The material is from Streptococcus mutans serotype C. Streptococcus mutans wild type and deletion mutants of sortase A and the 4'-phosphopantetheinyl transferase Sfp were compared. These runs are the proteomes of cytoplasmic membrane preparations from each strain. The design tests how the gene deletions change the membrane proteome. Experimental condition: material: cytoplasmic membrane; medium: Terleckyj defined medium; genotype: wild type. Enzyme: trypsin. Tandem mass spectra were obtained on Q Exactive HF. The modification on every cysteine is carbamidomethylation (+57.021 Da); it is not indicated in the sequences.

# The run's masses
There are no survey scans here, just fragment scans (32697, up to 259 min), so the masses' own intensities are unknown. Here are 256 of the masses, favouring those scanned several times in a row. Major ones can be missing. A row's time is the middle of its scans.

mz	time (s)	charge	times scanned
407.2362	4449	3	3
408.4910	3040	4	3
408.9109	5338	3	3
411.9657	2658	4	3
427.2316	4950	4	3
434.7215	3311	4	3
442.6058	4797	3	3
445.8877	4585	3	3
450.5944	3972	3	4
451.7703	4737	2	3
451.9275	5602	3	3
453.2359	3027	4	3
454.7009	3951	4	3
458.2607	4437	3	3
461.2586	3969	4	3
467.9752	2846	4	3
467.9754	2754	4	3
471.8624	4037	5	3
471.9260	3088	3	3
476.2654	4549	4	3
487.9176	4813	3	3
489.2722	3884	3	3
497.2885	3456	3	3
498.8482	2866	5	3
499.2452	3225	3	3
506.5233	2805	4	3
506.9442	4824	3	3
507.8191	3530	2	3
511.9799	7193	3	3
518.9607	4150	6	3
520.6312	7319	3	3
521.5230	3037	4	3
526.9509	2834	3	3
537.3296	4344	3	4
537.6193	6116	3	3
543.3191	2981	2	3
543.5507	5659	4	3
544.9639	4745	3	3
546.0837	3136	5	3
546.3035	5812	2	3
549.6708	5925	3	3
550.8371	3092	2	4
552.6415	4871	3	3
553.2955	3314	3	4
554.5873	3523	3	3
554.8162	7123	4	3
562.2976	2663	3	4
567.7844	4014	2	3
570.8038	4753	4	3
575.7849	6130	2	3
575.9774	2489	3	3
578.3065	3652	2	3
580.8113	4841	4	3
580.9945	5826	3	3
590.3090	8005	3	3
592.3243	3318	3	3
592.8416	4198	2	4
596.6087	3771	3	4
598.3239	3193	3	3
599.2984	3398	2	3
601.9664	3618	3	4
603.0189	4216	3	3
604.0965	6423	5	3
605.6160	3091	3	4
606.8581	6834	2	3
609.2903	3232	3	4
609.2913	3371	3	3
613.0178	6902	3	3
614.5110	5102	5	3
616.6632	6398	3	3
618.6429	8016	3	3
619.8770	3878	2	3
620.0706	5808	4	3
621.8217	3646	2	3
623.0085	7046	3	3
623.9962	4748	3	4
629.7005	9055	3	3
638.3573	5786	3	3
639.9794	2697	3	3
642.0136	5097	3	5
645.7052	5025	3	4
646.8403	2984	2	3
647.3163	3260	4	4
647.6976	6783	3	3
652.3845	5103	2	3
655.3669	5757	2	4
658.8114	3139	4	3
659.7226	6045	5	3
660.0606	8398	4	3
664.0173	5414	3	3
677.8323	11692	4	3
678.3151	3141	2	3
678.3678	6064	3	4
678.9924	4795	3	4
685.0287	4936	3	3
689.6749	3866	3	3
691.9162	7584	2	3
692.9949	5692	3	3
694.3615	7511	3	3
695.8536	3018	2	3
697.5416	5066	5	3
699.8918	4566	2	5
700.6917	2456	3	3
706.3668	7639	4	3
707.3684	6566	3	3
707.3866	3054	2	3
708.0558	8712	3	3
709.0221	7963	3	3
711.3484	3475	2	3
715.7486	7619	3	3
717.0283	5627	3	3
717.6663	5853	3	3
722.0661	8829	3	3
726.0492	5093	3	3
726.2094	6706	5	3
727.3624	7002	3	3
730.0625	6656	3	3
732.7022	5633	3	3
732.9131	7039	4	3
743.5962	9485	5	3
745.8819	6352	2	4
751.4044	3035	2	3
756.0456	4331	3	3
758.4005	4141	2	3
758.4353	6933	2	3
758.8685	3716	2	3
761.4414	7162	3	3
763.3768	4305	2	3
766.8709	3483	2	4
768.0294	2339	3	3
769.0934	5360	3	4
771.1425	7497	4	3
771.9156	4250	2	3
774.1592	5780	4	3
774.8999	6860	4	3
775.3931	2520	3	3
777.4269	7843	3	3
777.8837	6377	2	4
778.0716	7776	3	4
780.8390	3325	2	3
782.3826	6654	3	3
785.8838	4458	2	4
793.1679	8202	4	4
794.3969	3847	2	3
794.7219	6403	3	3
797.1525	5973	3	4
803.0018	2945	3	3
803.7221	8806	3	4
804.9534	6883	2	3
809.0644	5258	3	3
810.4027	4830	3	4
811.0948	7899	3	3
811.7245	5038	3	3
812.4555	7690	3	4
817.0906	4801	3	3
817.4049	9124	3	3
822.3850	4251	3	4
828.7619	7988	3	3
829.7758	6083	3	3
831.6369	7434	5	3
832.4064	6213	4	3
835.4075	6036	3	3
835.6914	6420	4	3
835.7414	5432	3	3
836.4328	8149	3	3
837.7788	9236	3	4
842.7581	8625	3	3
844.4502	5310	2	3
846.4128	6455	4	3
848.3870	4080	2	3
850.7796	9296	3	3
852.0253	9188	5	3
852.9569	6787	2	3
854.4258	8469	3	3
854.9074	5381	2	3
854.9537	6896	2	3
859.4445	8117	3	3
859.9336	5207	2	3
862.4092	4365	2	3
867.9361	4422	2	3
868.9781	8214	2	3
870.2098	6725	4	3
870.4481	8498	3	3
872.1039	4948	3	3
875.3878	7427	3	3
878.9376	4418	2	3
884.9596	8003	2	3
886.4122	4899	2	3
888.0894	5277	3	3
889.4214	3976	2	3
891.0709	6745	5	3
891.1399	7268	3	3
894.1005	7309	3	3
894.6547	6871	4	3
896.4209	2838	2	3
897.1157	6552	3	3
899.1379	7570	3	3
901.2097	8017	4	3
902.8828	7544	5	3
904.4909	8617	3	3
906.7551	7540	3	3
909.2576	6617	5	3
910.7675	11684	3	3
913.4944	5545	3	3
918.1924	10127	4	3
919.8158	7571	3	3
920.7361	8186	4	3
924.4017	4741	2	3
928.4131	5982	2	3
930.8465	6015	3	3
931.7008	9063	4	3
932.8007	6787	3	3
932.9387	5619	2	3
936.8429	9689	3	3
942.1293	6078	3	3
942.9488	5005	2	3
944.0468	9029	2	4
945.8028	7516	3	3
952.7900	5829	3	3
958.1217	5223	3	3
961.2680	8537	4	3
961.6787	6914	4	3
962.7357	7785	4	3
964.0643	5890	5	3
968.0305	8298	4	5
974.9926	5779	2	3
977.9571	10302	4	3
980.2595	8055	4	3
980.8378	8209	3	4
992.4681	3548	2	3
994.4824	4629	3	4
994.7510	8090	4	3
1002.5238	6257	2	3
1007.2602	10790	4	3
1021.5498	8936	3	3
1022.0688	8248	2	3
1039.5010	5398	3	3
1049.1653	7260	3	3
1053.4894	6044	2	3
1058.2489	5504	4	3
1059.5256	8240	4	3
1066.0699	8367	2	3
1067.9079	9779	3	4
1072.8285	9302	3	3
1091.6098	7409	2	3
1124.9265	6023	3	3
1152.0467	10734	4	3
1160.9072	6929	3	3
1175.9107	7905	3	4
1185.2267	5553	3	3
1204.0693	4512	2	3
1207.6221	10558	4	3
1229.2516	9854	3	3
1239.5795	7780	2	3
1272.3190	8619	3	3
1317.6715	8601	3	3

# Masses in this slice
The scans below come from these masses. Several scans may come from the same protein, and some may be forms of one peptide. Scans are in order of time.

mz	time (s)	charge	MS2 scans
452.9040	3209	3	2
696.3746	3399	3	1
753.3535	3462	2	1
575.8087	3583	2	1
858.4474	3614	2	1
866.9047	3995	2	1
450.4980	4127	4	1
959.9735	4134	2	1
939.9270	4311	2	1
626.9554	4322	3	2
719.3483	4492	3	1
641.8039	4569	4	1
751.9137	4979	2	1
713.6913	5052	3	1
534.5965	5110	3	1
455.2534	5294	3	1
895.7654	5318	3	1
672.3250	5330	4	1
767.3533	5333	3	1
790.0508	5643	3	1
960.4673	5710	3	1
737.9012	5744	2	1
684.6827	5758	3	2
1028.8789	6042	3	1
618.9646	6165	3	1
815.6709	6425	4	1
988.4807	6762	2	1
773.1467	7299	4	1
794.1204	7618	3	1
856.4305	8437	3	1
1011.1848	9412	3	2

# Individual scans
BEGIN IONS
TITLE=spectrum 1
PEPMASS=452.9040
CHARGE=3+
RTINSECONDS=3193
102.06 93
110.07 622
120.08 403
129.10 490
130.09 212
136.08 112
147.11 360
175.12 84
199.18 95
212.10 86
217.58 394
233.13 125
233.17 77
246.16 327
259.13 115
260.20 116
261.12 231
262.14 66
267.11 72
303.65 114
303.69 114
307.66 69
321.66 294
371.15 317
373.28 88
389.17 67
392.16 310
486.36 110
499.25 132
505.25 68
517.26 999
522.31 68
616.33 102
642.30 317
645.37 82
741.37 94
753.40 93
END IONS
Sequence: VPYMIHVPGTDK - 0.99
Peaks accounted for: 110.07 imm H, 129.10 y1-H2O, 130.09 y1-NH3, 136.08 imm Y, 147.11 y1, 259.13 y5++, 262.14 y2, 371.15 int PGTD, 392.16 int PYM, 499.25 y9++, 505.25 int PYMI, 517.26 y5, 616.33 y6, 642.30 int PYMIH, 741.37 b6

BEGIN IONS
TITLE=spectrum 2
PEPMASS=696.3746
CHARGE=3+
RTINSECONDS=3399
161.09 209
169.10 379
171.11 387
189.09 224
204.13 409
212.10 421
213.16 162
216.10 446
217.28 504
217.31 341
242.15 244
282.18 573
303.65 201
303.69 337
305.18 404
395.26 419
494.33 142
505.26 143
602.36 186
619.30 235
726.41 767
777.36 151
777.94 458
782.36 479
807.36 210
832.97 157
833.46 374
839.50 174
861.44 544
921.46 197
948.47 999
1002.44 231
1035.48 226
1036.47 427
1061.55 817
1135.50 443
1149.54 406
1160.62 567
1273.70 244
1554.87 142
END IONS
Sequence: TSSQQPAIIVLSGSDGRIEK selected as M+1 - 0.85; alternatively other - 0.15
Peaks accounted for: 161.09 a2, 189.09 b2, 282.18 int PAI, 395.26 int PAII, 494.33 int PAIIV, 602.36 y5, 777.94 y15++, 832.97 y16-H2O++, 833.46 y16-NH3++, 861.44 y8, 948.47 y9, 1061.55 y10, 1160.62 y11, 1273.70 y12, 1554.87 y15

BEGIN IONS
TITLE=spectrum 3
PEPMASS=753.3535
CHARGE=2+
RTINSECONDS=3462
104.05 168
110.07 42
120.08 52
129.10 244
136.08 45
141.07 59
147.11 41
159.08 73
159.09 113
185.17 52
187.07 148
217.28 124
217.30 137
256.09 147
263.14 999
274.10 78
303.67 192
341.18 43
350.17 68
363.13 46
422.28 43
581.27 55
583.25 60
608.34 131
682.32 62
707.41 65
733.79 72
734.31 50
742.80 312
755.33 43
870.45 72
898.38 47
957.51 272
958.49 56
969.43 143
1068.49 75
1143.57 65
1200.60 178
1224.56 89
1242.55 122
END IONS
Sequence: SSMGWSYVGEFKK - 0.90
Peaks accounted for: 104.05 imm M, 120.08 imm F, 129.10 y1-H2O, 136.08 imm Y, 147.11 y1, 159.09 imm W, 350.17 int SYV, 363.13 b4, 422.28 y3, 608.34 y5, 707.41 y6, 898.38 b8, 957.51 y8, 1143.57 y9, 1200.60 y10

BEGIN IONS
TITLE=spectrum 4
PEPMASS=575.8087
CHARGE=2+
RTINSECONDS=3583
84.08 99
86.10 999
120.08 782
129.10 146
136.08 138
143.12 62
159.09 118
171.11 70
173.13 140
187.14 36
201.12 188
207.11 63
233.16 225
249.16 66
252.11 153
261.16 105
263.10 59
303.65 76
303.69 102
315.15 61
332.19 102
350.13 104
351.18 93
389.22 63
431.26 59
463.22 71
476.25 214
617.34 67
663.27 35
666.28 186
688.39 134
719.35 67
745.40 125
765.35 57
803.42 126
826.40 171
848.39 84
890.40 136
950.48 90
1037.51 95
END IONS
Sequence: LSFDIVSNQK - 0.99
Peaks accounted for: 84.08 imm K-NH3, 86.10 imm L/I, 120.08 imm F, 129.10 y1-H2O, 173.13 a2, 201.12 b2, 263.10 int FD, 350.13 int SFD, 389.22 y3, 463.22 b4, 476.25 y4, 688.39 y6, 803.42 y7, 950.48 y8, 1037.51 y9
Further peaks fit a co-eluting peptide: NHVGEEVTIGAWVANK, 3+, precursor 575.30. Ions: 252.11 b2, 261.16 y2, 332.19 y3, 351.18 b3, 431.26 y4, 617.34 y5, 666.28 b6, 745.40 y7, 765.35 b7

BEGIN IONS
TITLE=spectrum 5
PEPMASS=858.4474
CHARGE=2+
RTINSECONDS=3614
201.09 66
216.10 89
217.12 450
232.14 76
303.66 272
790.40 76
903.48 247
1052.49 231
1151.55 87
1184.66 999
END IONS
Sequence: TSSQQPAIIVLSGSDGR - 0.90
Peaks accounted for: 216.10 int SQ, 232.14 y2, 790.40 y8, 903.48 y9, 1184.66 y12

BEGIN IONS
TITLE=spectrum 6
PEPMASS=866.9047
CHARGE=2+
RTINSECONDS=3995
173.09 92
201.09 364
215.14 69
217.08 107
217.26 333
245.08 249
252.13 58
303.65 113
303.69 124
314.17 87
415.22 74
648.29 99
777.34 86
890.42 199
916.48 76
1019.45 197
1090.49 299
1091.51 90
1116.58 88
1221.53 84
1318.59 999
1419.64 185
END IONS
Sequence: AEITPMAEIETEENR - 0.99
Peaks accounted for: 173.09 a2, 201.09 b2, 215.14 int IT, 314.17 b3, 415.22 b4, 648.29 y5, 777.34 y6, 890.42 y7, 1019.45 y8, 1090.49 y9, 1221.53 y10, 1318.59 y11, 1419.64 y12

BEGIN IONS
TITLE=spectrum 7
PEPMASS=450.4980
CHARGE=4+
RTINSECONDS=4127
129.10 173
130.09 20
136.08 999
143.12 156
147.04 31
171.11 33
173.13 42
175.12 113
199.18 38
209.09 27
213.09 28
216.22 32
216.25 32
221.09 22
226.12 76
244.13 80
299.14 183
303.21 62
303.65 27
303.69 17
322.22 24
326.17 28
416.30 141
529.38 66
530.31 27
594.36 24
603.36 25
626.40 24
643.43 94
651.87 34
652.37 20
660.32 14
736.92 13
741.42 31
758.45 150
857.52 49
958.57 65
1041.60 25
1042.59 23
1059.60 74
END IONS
Sequence: YYGIDKTTVDNLLKR - 0.99
Peaks accounted for: 136.08 imm Y, 143.12 int GI-CO, 171.11 int GI, 175.12 y1, 221.09 int YG, 244.13 int DK, 299.14 a2, 303.21 y2, 322.22 y5++, 416.30 y3, 529.38 y4, 530.31 y9++, 594.36 y10++, 626.40 y5-NH3, 643.43 y5, 651.87 y11++, 736.92 y13++, 741.42 y6-NH3, 758.45 y6, 857.52 y7, 958.57 y8, 1041.60 y9-H2O, 1042.59 y9-NH3, 1059.60 y9

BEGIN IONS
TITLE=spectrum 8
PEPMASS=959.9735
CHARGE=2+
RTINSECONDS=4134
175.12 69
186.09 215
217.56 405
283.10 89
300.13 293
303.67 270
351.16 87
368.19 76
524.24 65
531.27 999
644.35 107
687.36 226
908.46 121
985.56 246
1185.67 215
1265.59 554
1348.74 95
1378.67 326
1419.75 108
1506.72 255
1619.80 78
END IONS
Sequence: GNQIQIGGNETYIPVCR - 0.99
Peaks accounted for: 175.12 y1, 283.10 b3-NH3, 300.13 b3, 524.24 b5-NH3, 531.27 y4, 644.35 y5, 908.46 y7, 1265.59 y11, 1378.67 y12, 1506.72 y13, 1619.80 y14
Further peaks fit a co-eluting peptide: GQLEAAYSLGIKPVNAMR, 2+, precursor 959.52. Ions: 186.09 b2, 687.36 y6, 985.56 y9, 1185.67 y11, 1348.74 y12

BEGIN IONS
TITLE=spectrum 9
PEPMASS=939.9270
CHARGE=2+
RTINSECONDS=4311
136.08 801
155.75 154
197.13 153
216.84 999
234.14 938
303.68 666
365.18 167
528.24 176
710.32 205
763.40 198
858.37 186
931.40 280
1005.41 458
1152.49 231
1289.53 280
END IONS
Sequence: QLGYQHFFDQSYMSK - 0.90
Peaks accounted for: 136.08 imm Y, 234.14 y2, 365.18 y3, 528.24 y4, 710.32 b6-NH3, 858.37 y7, 931.40 prec-NH3++, 1005.41 y8, 1152.49 y9, 1289.53 y10

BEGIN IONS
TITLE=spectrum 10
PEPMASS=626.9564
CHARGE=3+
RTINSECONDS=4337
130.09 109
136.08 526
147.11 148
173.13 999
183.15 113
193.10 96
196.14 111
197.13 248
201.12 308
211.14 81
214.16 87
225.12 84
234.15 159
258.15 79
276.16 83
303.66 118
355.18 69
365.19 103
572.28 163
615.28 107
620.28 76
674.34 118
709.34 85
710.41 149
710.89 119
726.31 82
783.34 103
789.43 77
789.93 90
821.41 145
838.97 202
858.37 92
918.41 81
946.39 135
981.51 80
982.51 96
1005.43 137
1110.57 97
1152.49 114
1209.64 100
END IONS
Same neutral mass as scan 9, at another charge and at about the same time. Recurring here: scan 9's y2, y3, y7, y8 and y9.
Sequence: QLGYQHFFDQSYMSK - 0.99
Peaks accounted for: 130.09 y1-NH3, 136.08 imm Y, 147.11 y1, 214.16 a2, 225.12 b2-NH3, 234.15 y2, 355.18 b6-H2O++, 365.19 y3, 572.28 b5-H2O, 615.28 y5, 709.34 b6-H2O, 726.31 y6-NH3, 858.37 y7, 1005.43 y8, 1152.49 y9

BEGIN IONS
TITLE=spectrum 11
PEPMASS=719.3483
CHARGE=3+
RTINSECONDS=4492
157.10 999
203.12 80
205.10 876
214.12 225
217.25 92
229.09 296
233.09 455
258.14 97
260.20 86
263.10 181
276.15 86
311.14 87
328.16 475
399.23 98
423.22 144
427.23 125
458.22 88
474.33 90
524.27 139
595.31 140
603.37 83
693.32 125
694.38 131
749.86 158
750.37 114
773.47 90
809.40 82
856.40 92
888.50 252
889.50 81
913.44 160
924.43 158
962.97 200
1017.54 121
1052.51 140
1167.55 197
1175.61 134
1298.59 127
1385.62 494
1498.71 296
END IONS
Sequence: unknown
Seems to contain ions of: TMVNNVISMDKDDVATFEK, 3+, precursor 719.68. Ions: 233.09 b2, 276.15 y2, 423.22 y3, 524.27 y4, 595.31 y5, 694.38 y6, 924.43 y8, 1167.55 y10, 1298.59 y11, 1385.62 y12, 1498.71 y13

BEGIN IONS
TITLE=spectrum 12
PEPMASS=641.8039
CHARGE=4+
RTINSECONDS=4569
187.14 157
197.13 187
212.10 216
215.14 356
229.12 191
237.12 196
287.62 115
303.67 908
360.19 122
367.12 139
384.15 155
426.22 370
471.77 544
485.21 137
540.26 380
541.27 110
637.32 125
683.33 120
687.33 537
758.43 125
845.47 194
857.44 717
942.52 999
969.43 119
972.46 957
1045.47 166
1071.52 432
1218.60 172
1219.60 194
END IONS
Sequence: LTYPNGDVYEGHFVN[Deamidated]GIFNGHGR - 0.90
Peaks accounted for: 187.14 a2, 197.13 b2-H2O, 212.10 int PN, 215.14 b2, 360.19 b3-H2O, 384.15 int PNGD, 426.22 y4, 540.26 y5, 687.33 y6, 857.44 y8, 972.46 y9, 1045.47 y19++, 1071.52 y10, 1218.60 y11, 1219.60 y11 iso1

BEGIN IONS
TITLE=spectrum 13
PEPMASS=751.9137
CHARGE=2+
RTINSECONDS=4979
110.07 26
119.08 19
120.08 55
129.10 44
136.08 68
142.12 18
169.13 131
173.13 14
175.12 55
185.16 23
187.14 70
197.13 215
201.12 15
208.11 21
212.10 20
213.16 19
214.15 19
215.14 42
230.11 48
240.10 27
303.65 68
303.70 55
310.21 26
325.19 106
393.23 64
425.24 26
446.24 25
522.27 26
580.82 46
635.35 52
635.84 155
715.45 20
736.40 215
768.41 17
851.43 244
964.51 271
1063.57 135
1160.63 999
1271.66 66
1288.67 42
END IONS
Sequence: ITQPVIDTLEFAR - 0.99
Peaks accounted for: 120.08 imm F, 175.12 y1, 185.16 int VI-CO, 187.14 a2, 197.13 b2-H2O, 212.10 int TQ-H2O, 213.16 int VI, 215.14 b2, 230.11 int TQ, 310.21 int PVI, 325.19 b3-H2O, 393.23 y3, 425.24 int PVID, 522.27 y4, 580.82 y10++, 635.35 y5, 635.84 y11-H2O++, 736.40 y6, 851.43 y7, 964.51 y8, 1063.57 y9, 1160.63 y10, 1271.66 y11-NH3

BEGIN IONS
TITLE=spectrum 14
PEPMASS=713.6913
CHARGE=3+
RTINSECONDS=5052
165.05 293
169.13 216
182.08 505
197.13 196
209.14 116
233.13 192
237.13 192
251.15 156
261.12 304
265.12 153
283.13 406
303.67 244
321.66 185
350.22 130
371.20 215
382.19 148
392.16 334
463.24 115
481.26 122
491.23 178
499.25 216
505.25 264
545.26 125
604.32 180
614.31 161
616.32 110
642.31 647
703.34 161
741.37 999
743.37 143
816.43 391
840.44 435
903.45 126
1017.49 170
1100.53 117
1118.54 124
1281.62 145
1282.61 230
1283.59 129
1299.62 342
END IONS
Sequence: VPYMIHVPGTDKGFISNTY - 0.90
Peaks accounted for: 169.13 a2, 182.08 y1, 197.13 b2, 209.14 int HV-CO, 233.13 int PY-CO, 237.13 int HV, 251.15 int IH, 261.12 int PY, 265.12 y2-H2O, 283.13 y2, 350.22 int IHV, 382.19 int MIH, 392.16 int PYM, 463.24 a4, 481.26 int MIHV, 491.23 b4, 499.25 int PGTDK, 505.25 int PYMI, 545.26 int YMIH, 604.32 b5, 642.31 int PYMIH, 741.37 b6, 840.44 b7, 1281.62 y12-H2O, 1282.61 y12-NH3, 1299.62 y12

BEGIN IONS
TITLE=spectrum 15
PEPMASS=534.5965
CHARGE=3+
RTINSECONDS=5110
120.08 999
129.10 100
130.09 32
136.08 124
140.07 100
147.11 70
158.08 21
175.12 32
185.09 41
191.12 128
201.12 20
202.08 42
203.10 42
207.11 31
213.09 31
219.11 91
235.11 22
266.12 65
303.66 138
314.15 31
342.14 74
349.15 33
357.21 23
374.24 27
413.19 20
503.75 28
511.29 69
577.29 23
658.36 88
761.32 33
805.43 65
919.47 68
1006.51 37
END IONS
Sequence: ETFAFSNFFHQVK - 0.99
Peaks accounted for: 120.08 imm F, 129.10 y1-H2O, 130.09 y1-NH3, 147.11 y1, 191.12 int FA-CO, 202.08 int SN, 203.10 a2, 207.11 int FS-CO, 213.09 b2-H2O, 219.11 int FA, 235.11 int FS, 266.12 int HQ, 349.15 int FSN, 357.21 y3-NH3, 374.24 y3, 413.19 int FHQ, 503.75 y8++, 511.29 y4, 577.29 y9++, 658.36 y5, 805.43 y6, 919.47 y7, 1006.51 y8

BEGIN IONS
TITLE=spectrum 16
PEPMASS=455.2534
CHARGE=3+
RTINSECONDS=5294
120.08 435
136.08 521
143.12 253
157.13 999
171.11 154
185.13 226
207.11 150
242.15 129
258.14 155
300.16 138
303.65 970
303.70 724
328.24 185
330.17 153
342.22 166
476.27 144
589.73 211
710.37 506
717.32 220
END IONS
Sequence: AVALDAISFSIEK - 0.90
Peaks accounted for: 120.08 imm F, 143.12 a2, 171.11 b2, 242.15 b3, 258.14 y2-H2O, 300.16 int ALD, 476.27 y4, 710.37 y6

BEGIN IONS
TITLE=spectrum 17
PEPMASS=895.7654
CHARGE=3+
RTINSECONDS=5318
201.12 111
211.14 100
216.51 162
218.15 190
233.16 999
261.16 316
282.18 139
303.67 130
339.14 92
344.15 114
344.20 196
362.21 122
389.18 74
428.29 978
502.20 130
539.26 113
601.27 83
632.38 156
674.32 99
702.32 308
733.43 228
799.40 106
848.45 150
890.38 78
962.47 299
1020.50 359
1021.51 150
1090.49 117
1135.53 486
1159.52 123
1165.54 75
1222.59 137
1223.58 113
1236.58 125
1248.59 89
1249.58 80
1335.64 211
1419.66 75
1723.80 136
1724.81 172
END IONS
Sequence: FITVSNHYPYQSLDGDDTGFPLAK - 0.99
Peaks accounted for: 201.12 y2-NH3, 211.14 int PL, 218.15 y2, 233.16 a2, 261.16 b2, 282.18 int PLA, 339.14 int SNH, 344.20 b3-H2O, 362.21 b3, 389.18 int PYQ, 428.29 y4, 502.20 int SNHY, 632.38 y6, 733.43 y7, 799.40 b7, 848.45 y8, 962.47 b8, 1020.50 y10, 1135.53 y11, 1222.59 b10, 1248.59 y12, 1335.64 y13, 1419.66 b12-H2O, 1723.80 y16, 1724.81 y16 iso1

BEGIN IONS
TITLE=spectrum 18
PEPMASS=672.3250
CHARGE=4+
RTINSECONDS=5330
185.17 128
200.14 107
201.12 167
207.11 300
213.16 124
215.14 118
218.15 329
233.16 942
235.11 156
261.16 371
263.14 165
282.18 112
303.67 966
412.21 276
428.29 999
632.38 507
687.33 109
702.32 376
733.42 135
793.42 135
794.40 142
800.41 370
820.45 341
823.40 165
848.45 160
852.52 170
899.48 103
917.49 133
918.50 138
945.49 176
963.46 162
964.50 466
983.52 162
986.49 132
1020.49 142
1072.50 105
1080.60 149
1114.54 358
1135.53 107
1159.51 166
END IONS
Sequence: FITVSNHYPYQSLDGDDTGFPLAK selected as M+1 - 0.75; alternatively FITVSN[Deamidated]HYPYQSLDGDDTGFPLAK - 0.10; alternatively other - 0.15
The extra dalton could be deamidation or an isotope peak.
Peaks accounted for, taking the likeliest candidate: 200.14 y2-H2O, 201.12 y2-NH3, 218.15 y2, 233.16 a2, 261.16 b2, 282.18 int PLA, 428.29 y4, 632.38 y6, 733.42 y7, 848.45 y8, 963.46 y9, 1020.49 y10, 1135.53 y11

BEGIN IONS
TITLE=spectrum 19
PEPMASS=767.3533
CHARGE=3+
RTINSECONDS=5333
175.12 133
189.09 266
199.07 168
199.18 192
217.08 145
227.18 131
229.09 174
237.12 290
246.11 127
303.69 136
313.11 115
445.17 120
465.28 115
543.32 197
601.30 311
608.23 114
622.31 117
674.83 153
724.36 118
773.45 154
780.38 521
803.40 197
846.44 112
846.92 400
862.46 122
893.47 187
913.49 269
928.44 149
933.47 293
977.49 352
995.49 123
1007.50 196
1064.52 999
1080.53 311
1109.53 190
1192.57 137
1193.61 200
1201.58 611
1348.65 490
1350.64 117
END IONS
Sequence: DTNNYSSAVFHGNIGTFWNR - 0.99
Peaks accounted for: 175.12 y1, 189.09 a2, 199.07 b2-H2O, 217.08 b2, 229.09 int NN, 246.11 int SSA, 313.11 b3-H2O, 445.17 b4, 601.30 y10++, 608.23 b5, 622.31 y4, 674.83 y11++, 724.36 y12++, 780.38 y6, 803.40 y14++, 846.92 y15++, 893.47 y7, 928.44 y16++, 1007.50 y8, 1064.52 y9, 1201.58 y10, 1348.65 y11

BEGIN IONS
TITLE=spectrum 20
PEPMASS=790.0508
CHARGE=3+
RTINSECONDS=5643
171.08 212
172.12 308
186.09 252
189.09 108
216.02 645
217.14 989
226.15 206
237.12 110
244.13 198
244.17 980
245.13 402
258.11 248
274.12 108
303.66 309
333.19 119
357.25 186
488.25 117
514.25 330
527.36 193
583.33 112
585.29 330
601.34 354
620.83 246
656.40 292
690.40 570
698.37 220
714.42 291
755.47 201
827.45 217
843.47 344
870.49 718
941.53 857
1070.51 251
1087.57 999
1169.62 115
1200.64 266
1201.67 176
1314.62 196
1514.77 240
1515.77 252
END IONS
Sequence: TSSWTYQGQELPYHPFLWK - 0.90
Peaks accounted for: 171.08 b2-H2O, 189.09 b2, 258.11 b3-H2O, 333.19 y2, 690.40 y5, 827.45 y6, 1087.57 y8, 1200.64 y9, 1514.77 y12, 1515.77 y12 iso1

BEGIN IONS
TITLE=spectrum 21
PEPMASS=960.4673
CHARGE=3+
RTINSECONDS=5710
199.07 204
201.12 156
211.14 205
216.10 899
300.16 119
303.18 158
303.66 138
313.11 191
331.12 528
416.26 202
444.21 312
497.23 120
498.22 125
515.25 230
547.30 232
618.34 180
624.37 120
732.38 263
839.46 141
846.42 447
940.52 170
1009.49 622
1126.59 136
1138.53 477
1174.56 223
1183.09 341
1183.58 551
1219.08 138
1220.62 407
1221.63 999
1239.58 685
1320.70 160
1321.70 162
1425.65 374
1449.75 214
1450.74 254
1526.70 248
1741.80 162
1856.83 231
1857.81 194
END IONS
Sequence: NTDLAPLLGKDSQTWTEYNNAMLQR - 0.99
Peaks accounted for: 199.07 b2-NH3, 211.14 int PL, 216.10 b2, 300.16 int DLA, 303.18 y2, 313.11 b3-H2O, 331.12 b3, 416.26 y3, 444.21 b4, 497.23 b5-H2O, 498.22 b5-NH3, 515.25 b5, 547.30 y4, 618.34 y5, 624.37 int PLLGKD, 732.38 y6, 846.42 y7, 1009.49 y8, 1138.53 y9, 1174.56 y20-NH3++, 1183.09 y20++, 1183.58 y20++ iso1, 1239.58 y10, 1425.65 y11, 1526.70 y12, 1741.80 y14, 1856.83 y15

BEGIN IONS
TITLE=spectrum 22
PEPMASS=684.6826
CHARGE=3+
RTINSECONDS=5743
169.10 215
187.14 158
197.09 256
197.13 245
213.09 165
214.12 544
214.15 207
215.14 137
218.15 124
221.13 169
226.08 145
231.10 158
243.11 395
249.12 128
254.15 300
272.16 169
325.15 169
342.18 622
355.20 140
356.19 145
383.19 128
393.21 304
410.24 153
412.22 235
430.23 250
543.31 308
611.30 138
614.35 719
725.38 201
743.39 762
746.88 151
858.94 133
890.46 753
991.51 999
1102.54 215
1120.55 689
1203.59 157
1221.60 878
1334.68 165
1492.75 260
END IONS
Sequence: unknown

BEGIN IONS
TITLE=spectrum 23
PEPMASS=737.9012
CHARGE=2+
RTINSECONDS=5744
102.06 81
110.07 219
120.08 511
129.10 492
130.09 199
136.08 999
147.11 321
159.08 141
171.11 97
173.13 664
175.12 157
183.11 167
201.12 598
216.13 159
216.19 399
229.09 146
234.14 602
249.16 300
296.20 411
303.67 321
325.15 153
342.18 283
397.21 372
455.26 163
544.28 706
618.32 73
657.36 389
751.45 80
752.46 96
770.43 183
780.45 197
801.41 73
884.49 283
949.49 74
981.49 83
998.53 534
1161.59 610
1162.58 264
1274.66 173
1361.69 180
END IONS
Sequence: ISLYNNLLFYSK - 0.99
Peaks accounted for: 120.08 imm F, 129.10 y1-H2O, 130.09 y1-NH3, 136.08 imm Y, 147.11 y1, 173.13 a2, 183.11 b2-H2O, 201.12 b2, 216.13 y2-H2O, 229.09 int NN, 234.14 y2, 296.20 b3-H2O, 342.18 int NNL, 397.21 y3, 455.26 int NNLL, 544.28 y4, 657.36 y5, 801.41 b7-NH3, 884.49 y7, 981.49 y8-NH3, 998.53 y8, 1161.59 y9

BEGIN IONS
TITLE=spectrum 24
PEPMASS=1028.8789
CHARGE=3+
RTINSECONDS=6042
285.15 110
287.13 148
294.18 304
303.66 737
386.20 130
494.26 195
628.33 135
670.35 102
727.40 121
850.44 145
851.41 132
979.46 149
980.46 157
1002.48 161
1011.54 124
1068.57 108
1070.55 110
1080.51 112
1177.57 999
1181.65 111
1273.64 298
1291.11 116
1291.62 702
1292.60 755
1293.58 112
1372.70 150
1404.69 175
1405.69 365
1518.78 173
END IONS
Sequence: not identified

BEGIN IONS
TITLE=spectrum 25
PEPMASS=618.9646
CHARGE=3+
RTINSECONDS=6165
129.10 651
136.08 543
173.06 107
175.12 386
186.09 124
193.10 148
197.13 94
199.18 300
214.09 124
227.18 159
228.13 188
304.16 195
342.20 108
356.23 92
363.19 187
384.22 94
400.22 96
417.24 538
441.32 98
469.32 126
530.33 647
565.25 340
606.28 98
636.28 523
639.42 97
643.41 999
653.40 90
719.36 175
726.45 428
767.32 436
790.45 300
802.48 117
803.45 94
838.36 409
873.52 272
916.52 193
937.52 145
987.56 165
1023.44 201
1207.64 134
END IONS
Sequence: ILDFTELGQAMASDSEK - 0.99
Peaks accounted for: 129.10 y1-H2O, 199.18 a2, 227.18 b2, 342.20 b3, 363.19 y3, 565.25 y5, 636.28 y6, 719.36 b6, 767.32 y7, 838.36 y8, 1023.44 y10
Further peaks fit a co-eluting peptide: IKGGILGYNFM[Oxidation]LLLER, 3+, precursor 618.35. Ions: 175.12 y1, 304.16 y2, 356.23 b4, 417.24 y3, 530.33 y4, 639.42 b7, 643.41 y5, 790.45 y6, 802.48 b8, 916.52 b9, 937.52 y7

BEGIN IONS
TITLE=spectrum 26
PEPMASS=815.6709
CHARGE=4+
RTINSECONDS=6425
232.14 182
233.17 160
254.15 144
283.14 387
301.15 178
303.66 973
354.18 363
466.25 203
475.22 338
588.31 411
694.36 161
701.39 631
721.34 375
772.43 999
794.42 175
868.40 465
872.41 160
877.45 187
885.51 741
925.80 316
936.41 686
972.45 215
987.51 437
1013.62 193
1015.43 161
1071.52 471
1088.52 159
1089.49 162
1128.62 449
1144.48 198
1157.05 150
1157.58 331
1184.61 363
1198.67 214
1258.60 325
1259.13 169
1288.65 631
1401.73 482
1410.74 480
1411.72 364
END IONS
Sequence: AAGTAIFLTTHDMNEATLLCDKLALLNEGR - 0.90
Peaks accounted for: 232.14 y2, 283.14 b4-H2O, 301.15 b4, 354.18 b5-H2O, 475.22 y4, 588.31 y5, 701.39 y6, 772.43 y7, 885.51 y8, 925.80 y24+++, 1013.62 y9, 1088.52 y19++, 1128.62 y10, 1157.05 y20++, 1288.65 y11, 1401.73 y12

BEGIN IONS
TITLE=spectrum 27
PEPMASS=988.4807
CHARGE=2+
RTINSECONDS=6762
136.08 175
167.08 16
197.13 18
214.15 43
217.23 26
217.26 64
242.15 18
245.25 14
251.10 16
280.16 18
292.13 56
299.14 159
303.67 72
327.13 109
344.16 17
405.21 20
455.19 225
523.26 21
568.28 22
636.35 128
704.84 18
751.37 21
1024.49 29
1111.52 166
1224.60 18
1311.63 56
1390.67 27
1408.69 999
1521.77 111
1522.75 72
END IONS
Sequence: YYQLPSISCLDLNFSR - 0.99
Peaks accounted for: 136.08 imm Y, 214.15 int QL-CO, 242.15 int QL, 292.13 int YQ, 299.14 a2, 327.13 b2, 405.21 int YQL, 455.19 b3, 523.26 y4, 568.28 b4, 636.35 y5, 704.84 y12++, 751.37 y6, 1024.49 y8, 1111.52 y9, 1224.60 y10, 1311.63 y11, 1390.67 y12-H2O, 1408.69 y12, 1521.77 y13

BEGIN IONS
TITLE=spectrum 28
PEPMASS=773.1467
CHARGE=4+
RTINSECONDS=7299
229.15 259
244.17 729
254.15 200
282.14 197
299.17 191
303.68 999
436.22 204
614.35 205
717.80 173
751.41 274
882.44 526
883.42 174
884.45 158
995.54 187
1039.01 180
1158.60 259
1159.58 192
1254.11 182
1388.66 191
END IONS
Sequence: QGIATLSTVIGCRDDIMVYLMHAGLEPK selected as M+1 - 0.90
Peaks accounted for: 244.17 y2, 282.14 b3-NH3, 299.17 b3, 614.35 y6, 751.41 y7, 882.44 y8, 995.54 y9, 1039.01 b19-NH3++, 1158.60 y10

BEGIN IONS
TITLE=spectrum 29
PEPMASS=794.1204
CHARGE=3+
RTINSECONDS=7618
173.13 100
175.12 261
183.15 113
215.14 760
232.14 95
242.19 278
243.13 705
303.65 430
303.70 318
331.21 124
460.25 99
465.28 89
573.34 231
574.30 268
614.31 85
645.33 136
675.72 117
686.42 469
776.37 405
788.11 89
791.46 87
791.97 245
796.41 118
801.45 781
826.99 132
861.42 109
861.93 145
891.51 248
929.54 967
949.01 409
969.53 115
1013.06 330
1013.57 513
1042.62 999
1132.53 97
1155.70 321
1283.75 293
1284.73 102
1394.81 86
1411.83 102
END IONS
Sequence: ELIKDEAGIQQIIKDLIEVGR - 0.99
Peaks accounted for: 175.12 y1, 215.14 a2, 232.14 y2, 242.19 int IK, 243.13 b2, 331.21 y3, 460.25 y4, 465.28 y8++, 573.34 y5, 675.72 y18+++, 686.42 y6, 788.11 prec-H2O+++, 791.46 y14++, 801.45 y7, 826.99 y15++, 891.51 y16++, 929.54 y8, 949.01 y17++, 969.53 b9, 1013.06 y18++, 1013.57 y18++ iso1, 1042.62 y9, 1155.70 y10, 1283.75 y11, 1394.81 y12-NH3, 1411.83 y12

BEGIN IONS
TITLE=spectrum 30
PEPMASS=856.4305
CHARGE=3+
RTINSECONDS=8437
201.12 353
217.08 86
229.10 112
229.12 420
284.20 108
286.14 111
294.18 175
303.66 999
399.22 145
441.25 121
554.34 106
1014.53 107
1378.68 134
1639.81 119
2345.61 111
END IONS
Sequence: GILDLSESNPYHNLSIMELFFK - 0.90
Peaks accounted for: 284.20 b3, 294.18 y2, 399.22 b4, 441.25 y3, 554.34 y4, 1014.53 y8

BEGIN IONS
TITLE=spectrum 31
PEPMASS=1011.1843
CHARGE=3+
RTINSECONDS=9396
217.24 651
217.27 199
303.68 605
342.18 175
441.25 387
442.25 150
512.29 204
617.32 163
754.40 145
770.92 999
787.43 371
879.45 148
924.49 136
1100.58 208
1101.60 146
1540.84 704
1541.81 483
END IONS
Sequence: SDATEFIIDGDTLIPPFVALEGLGENVAK - 0.60; alternatively other - 0.40
Peaks accounted for: 342.18 int PPF, 441.25 int PPFV, 512.29 int PPFVA, 617.32 y6, 770.92 y15++, 787.43 y8, 1540.84 y15

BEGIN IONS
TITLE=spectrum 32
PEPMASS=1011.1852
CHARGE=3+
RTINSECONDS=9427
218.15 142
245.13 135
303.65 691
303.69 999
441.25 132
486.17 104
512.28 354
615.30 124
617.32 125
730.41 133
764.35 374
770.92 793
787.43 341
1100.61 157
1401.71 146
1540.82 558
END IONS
Sequence: SDATEFIIDGDTLIPPFVALEGLGENVAK - 0.90
Peaks accounted for: 218.15 y2, 441.25 int PPFV, 486.17 b5-H2O, 512.28 int PPFVA, 617.32 y6, 730.41 y7, 764.35 b7, 770.92 y15++, 787.43 y8, 1540.82 y15

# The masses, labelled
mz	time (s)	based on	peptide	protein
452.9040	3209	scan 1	VPYMIHVPGTDK	Sulfatase N-terminal domain-containing protein (Q8DUW6)
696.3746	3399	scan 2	TSSQQPAIIVLSGSDGRIEK selected as M+1	Acyl-CoA thioesterase/BAAT N-terminal domain-containing protein (A0AAX1K623)
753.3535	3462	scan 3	SSMGWSYVGEFKK	MORN repeat protein (A0AAX1K1H2)
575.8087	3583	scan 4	LSFDIVSNQK	polC
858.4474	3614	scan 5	TSSQQPAIIVLSGSDGR	Acyl-CoA thioesterase/BAAT N-terminal domain-containing protein (A0AAX1K623)
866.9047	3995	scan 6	AEITPMAEIETEENR	polC
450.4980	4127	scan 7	YYGIDKTTVDNLLKR	ABC transporter, ATP-binding protein (Q8DVU5)
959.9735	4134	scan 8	GNQIQIGGNETYIPVCR	tdk
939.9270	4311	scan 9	QLGYQHFFDQSYMSK	Sulfatase N-terminal domain-containing protein (Q8DUW6)
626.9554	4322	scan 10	QLGYQHFFDQSYMSK	Sulfatase N-terminal domain-containing protein (Q8DUW6)
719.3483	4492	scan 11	no label	-
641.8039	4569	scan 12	LTYPNGDVYEGHFVN[Deamidated]GIFNGHGR	MORN repeat protein (A0AAX1K1H2)
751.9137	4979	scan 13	ITQPVIDTLEFAR	polC
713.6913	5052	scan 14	VPYMIHVPGTDKGFISNTY	Sulfatase N-terminal domain-containing protein (Q8DUW6)
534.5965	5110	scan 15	ETFAFSNFFHQVK	Sulfatase N-terminal domain-containing protein (Q8DUW6)
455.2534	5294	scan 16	AVALDAISFSIEK	ABC transporter, ATP-binding protein (Q8DVU5)
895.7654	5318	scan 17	FITVSNHYPYQSLDGDDTGFPLAK	Sulfatase N-terminal domain-containing protein (Q8DUW6)
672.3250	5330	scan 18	FITVSNHYPYQSLDGDDTGFPLAK selected as M+1 (uncertain)	Sulfatase N-terminal domain-containing protein (Q8DUW6)
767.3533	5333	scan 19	DTNNYSSAVFHGNIGTFWNR	Sulfatase N-terminal domain-containing protein (Q8DUW6)
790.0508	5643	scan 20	TSSWTYQGQELPYHPFLWK	Acyl-CoA thioesterase/BAAT N-terminal domain-containing protein (A0AAX1K623)
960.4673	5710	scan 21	NTDLAPLLGKDSQTWTEYNNAMLQR	Sulfatase N-terminal domain-containing protein (Q8DUW6)
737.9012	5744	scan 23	ISLYNNLLFYSK	ABC transporter, ATP-binding protein (Q8DVU5)
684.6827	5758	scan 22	no label	-
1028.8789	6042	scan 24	no label	-
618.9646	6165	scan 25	ILDFTELGQAMASDSEK	ABC transporter, ATP-binding protein (Q8DVU5)
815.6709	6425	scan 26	AAGTAIFLTTHDMNEATLLCDKLALLNEGR	ABC transporter, ATP-binding protein (Q8DVU5)
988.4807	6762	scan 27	YYQLPSISCLDLNFSR	Acyl-CoA thioesterase/BAAT N-terminal domain-containing protein (A0AAX1K623)
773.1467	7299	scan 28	QGIATLSTVIGCRDDIMVYLMHAGLEPK selected as M+1	polC
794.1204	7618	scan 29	ELIKDEAGIQQIIKDLIEVGR	polC
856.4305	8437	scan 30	GILDLSESNPYHNLSIMELFFK	Acyl-CoA thioesterase/BAAT N-terminal domain-containing protein (A0AAX1K623)
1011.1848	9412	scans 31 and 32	SDATEFIIDGDTLIPPFVALEGLGENVAK	polC

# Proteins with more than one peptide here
- Scans 1, 9, 10, 14, 15, 17, 18, 19 and 21: 7 peptides of Sulfatase N-terminal domain-containing protein (SMU_775c, Q8DUW6). These scans cover residues 294-306, 348-367, 373-387, 422-445 and 497-540 of its 717 residues.
- Scans 2, 5, 20, 27 and 30: 5 peptides of Acyl-CoA thioesterase/BAAT N-terminal domain-containing protein (IGS65_004830, A0AAX1K623). These scans cover residues 67-88, 133-148, 158-177 and 279-297 of its 409 residues.
- Scans 3 and 12: 2 peptides of MORN repeat protein (IGS65_007980, A0AAX1K1H2). These scans cover residues 62-84 and 87-99 of its 127 residues.
- Scans 4, 6, 13, 28, 29 and 32: 6 peptides of DNA polymerase III PolC-type (polC, Q8DWE0). These scans cover residues 157-166, 227-241, 530-542, 709-729, 1210-1237 and 1384-1412 of its 1465 residues. Scan 31 may belong here too.
- Scans 7, 16, 23, 25 and 26: 5 peptides of ABC transporter, ATP-binding protein (SMU_370, Q8DVU5). These scans cover residues 18-30, 93-119, 180-209 and 240-256 of its 281 residues.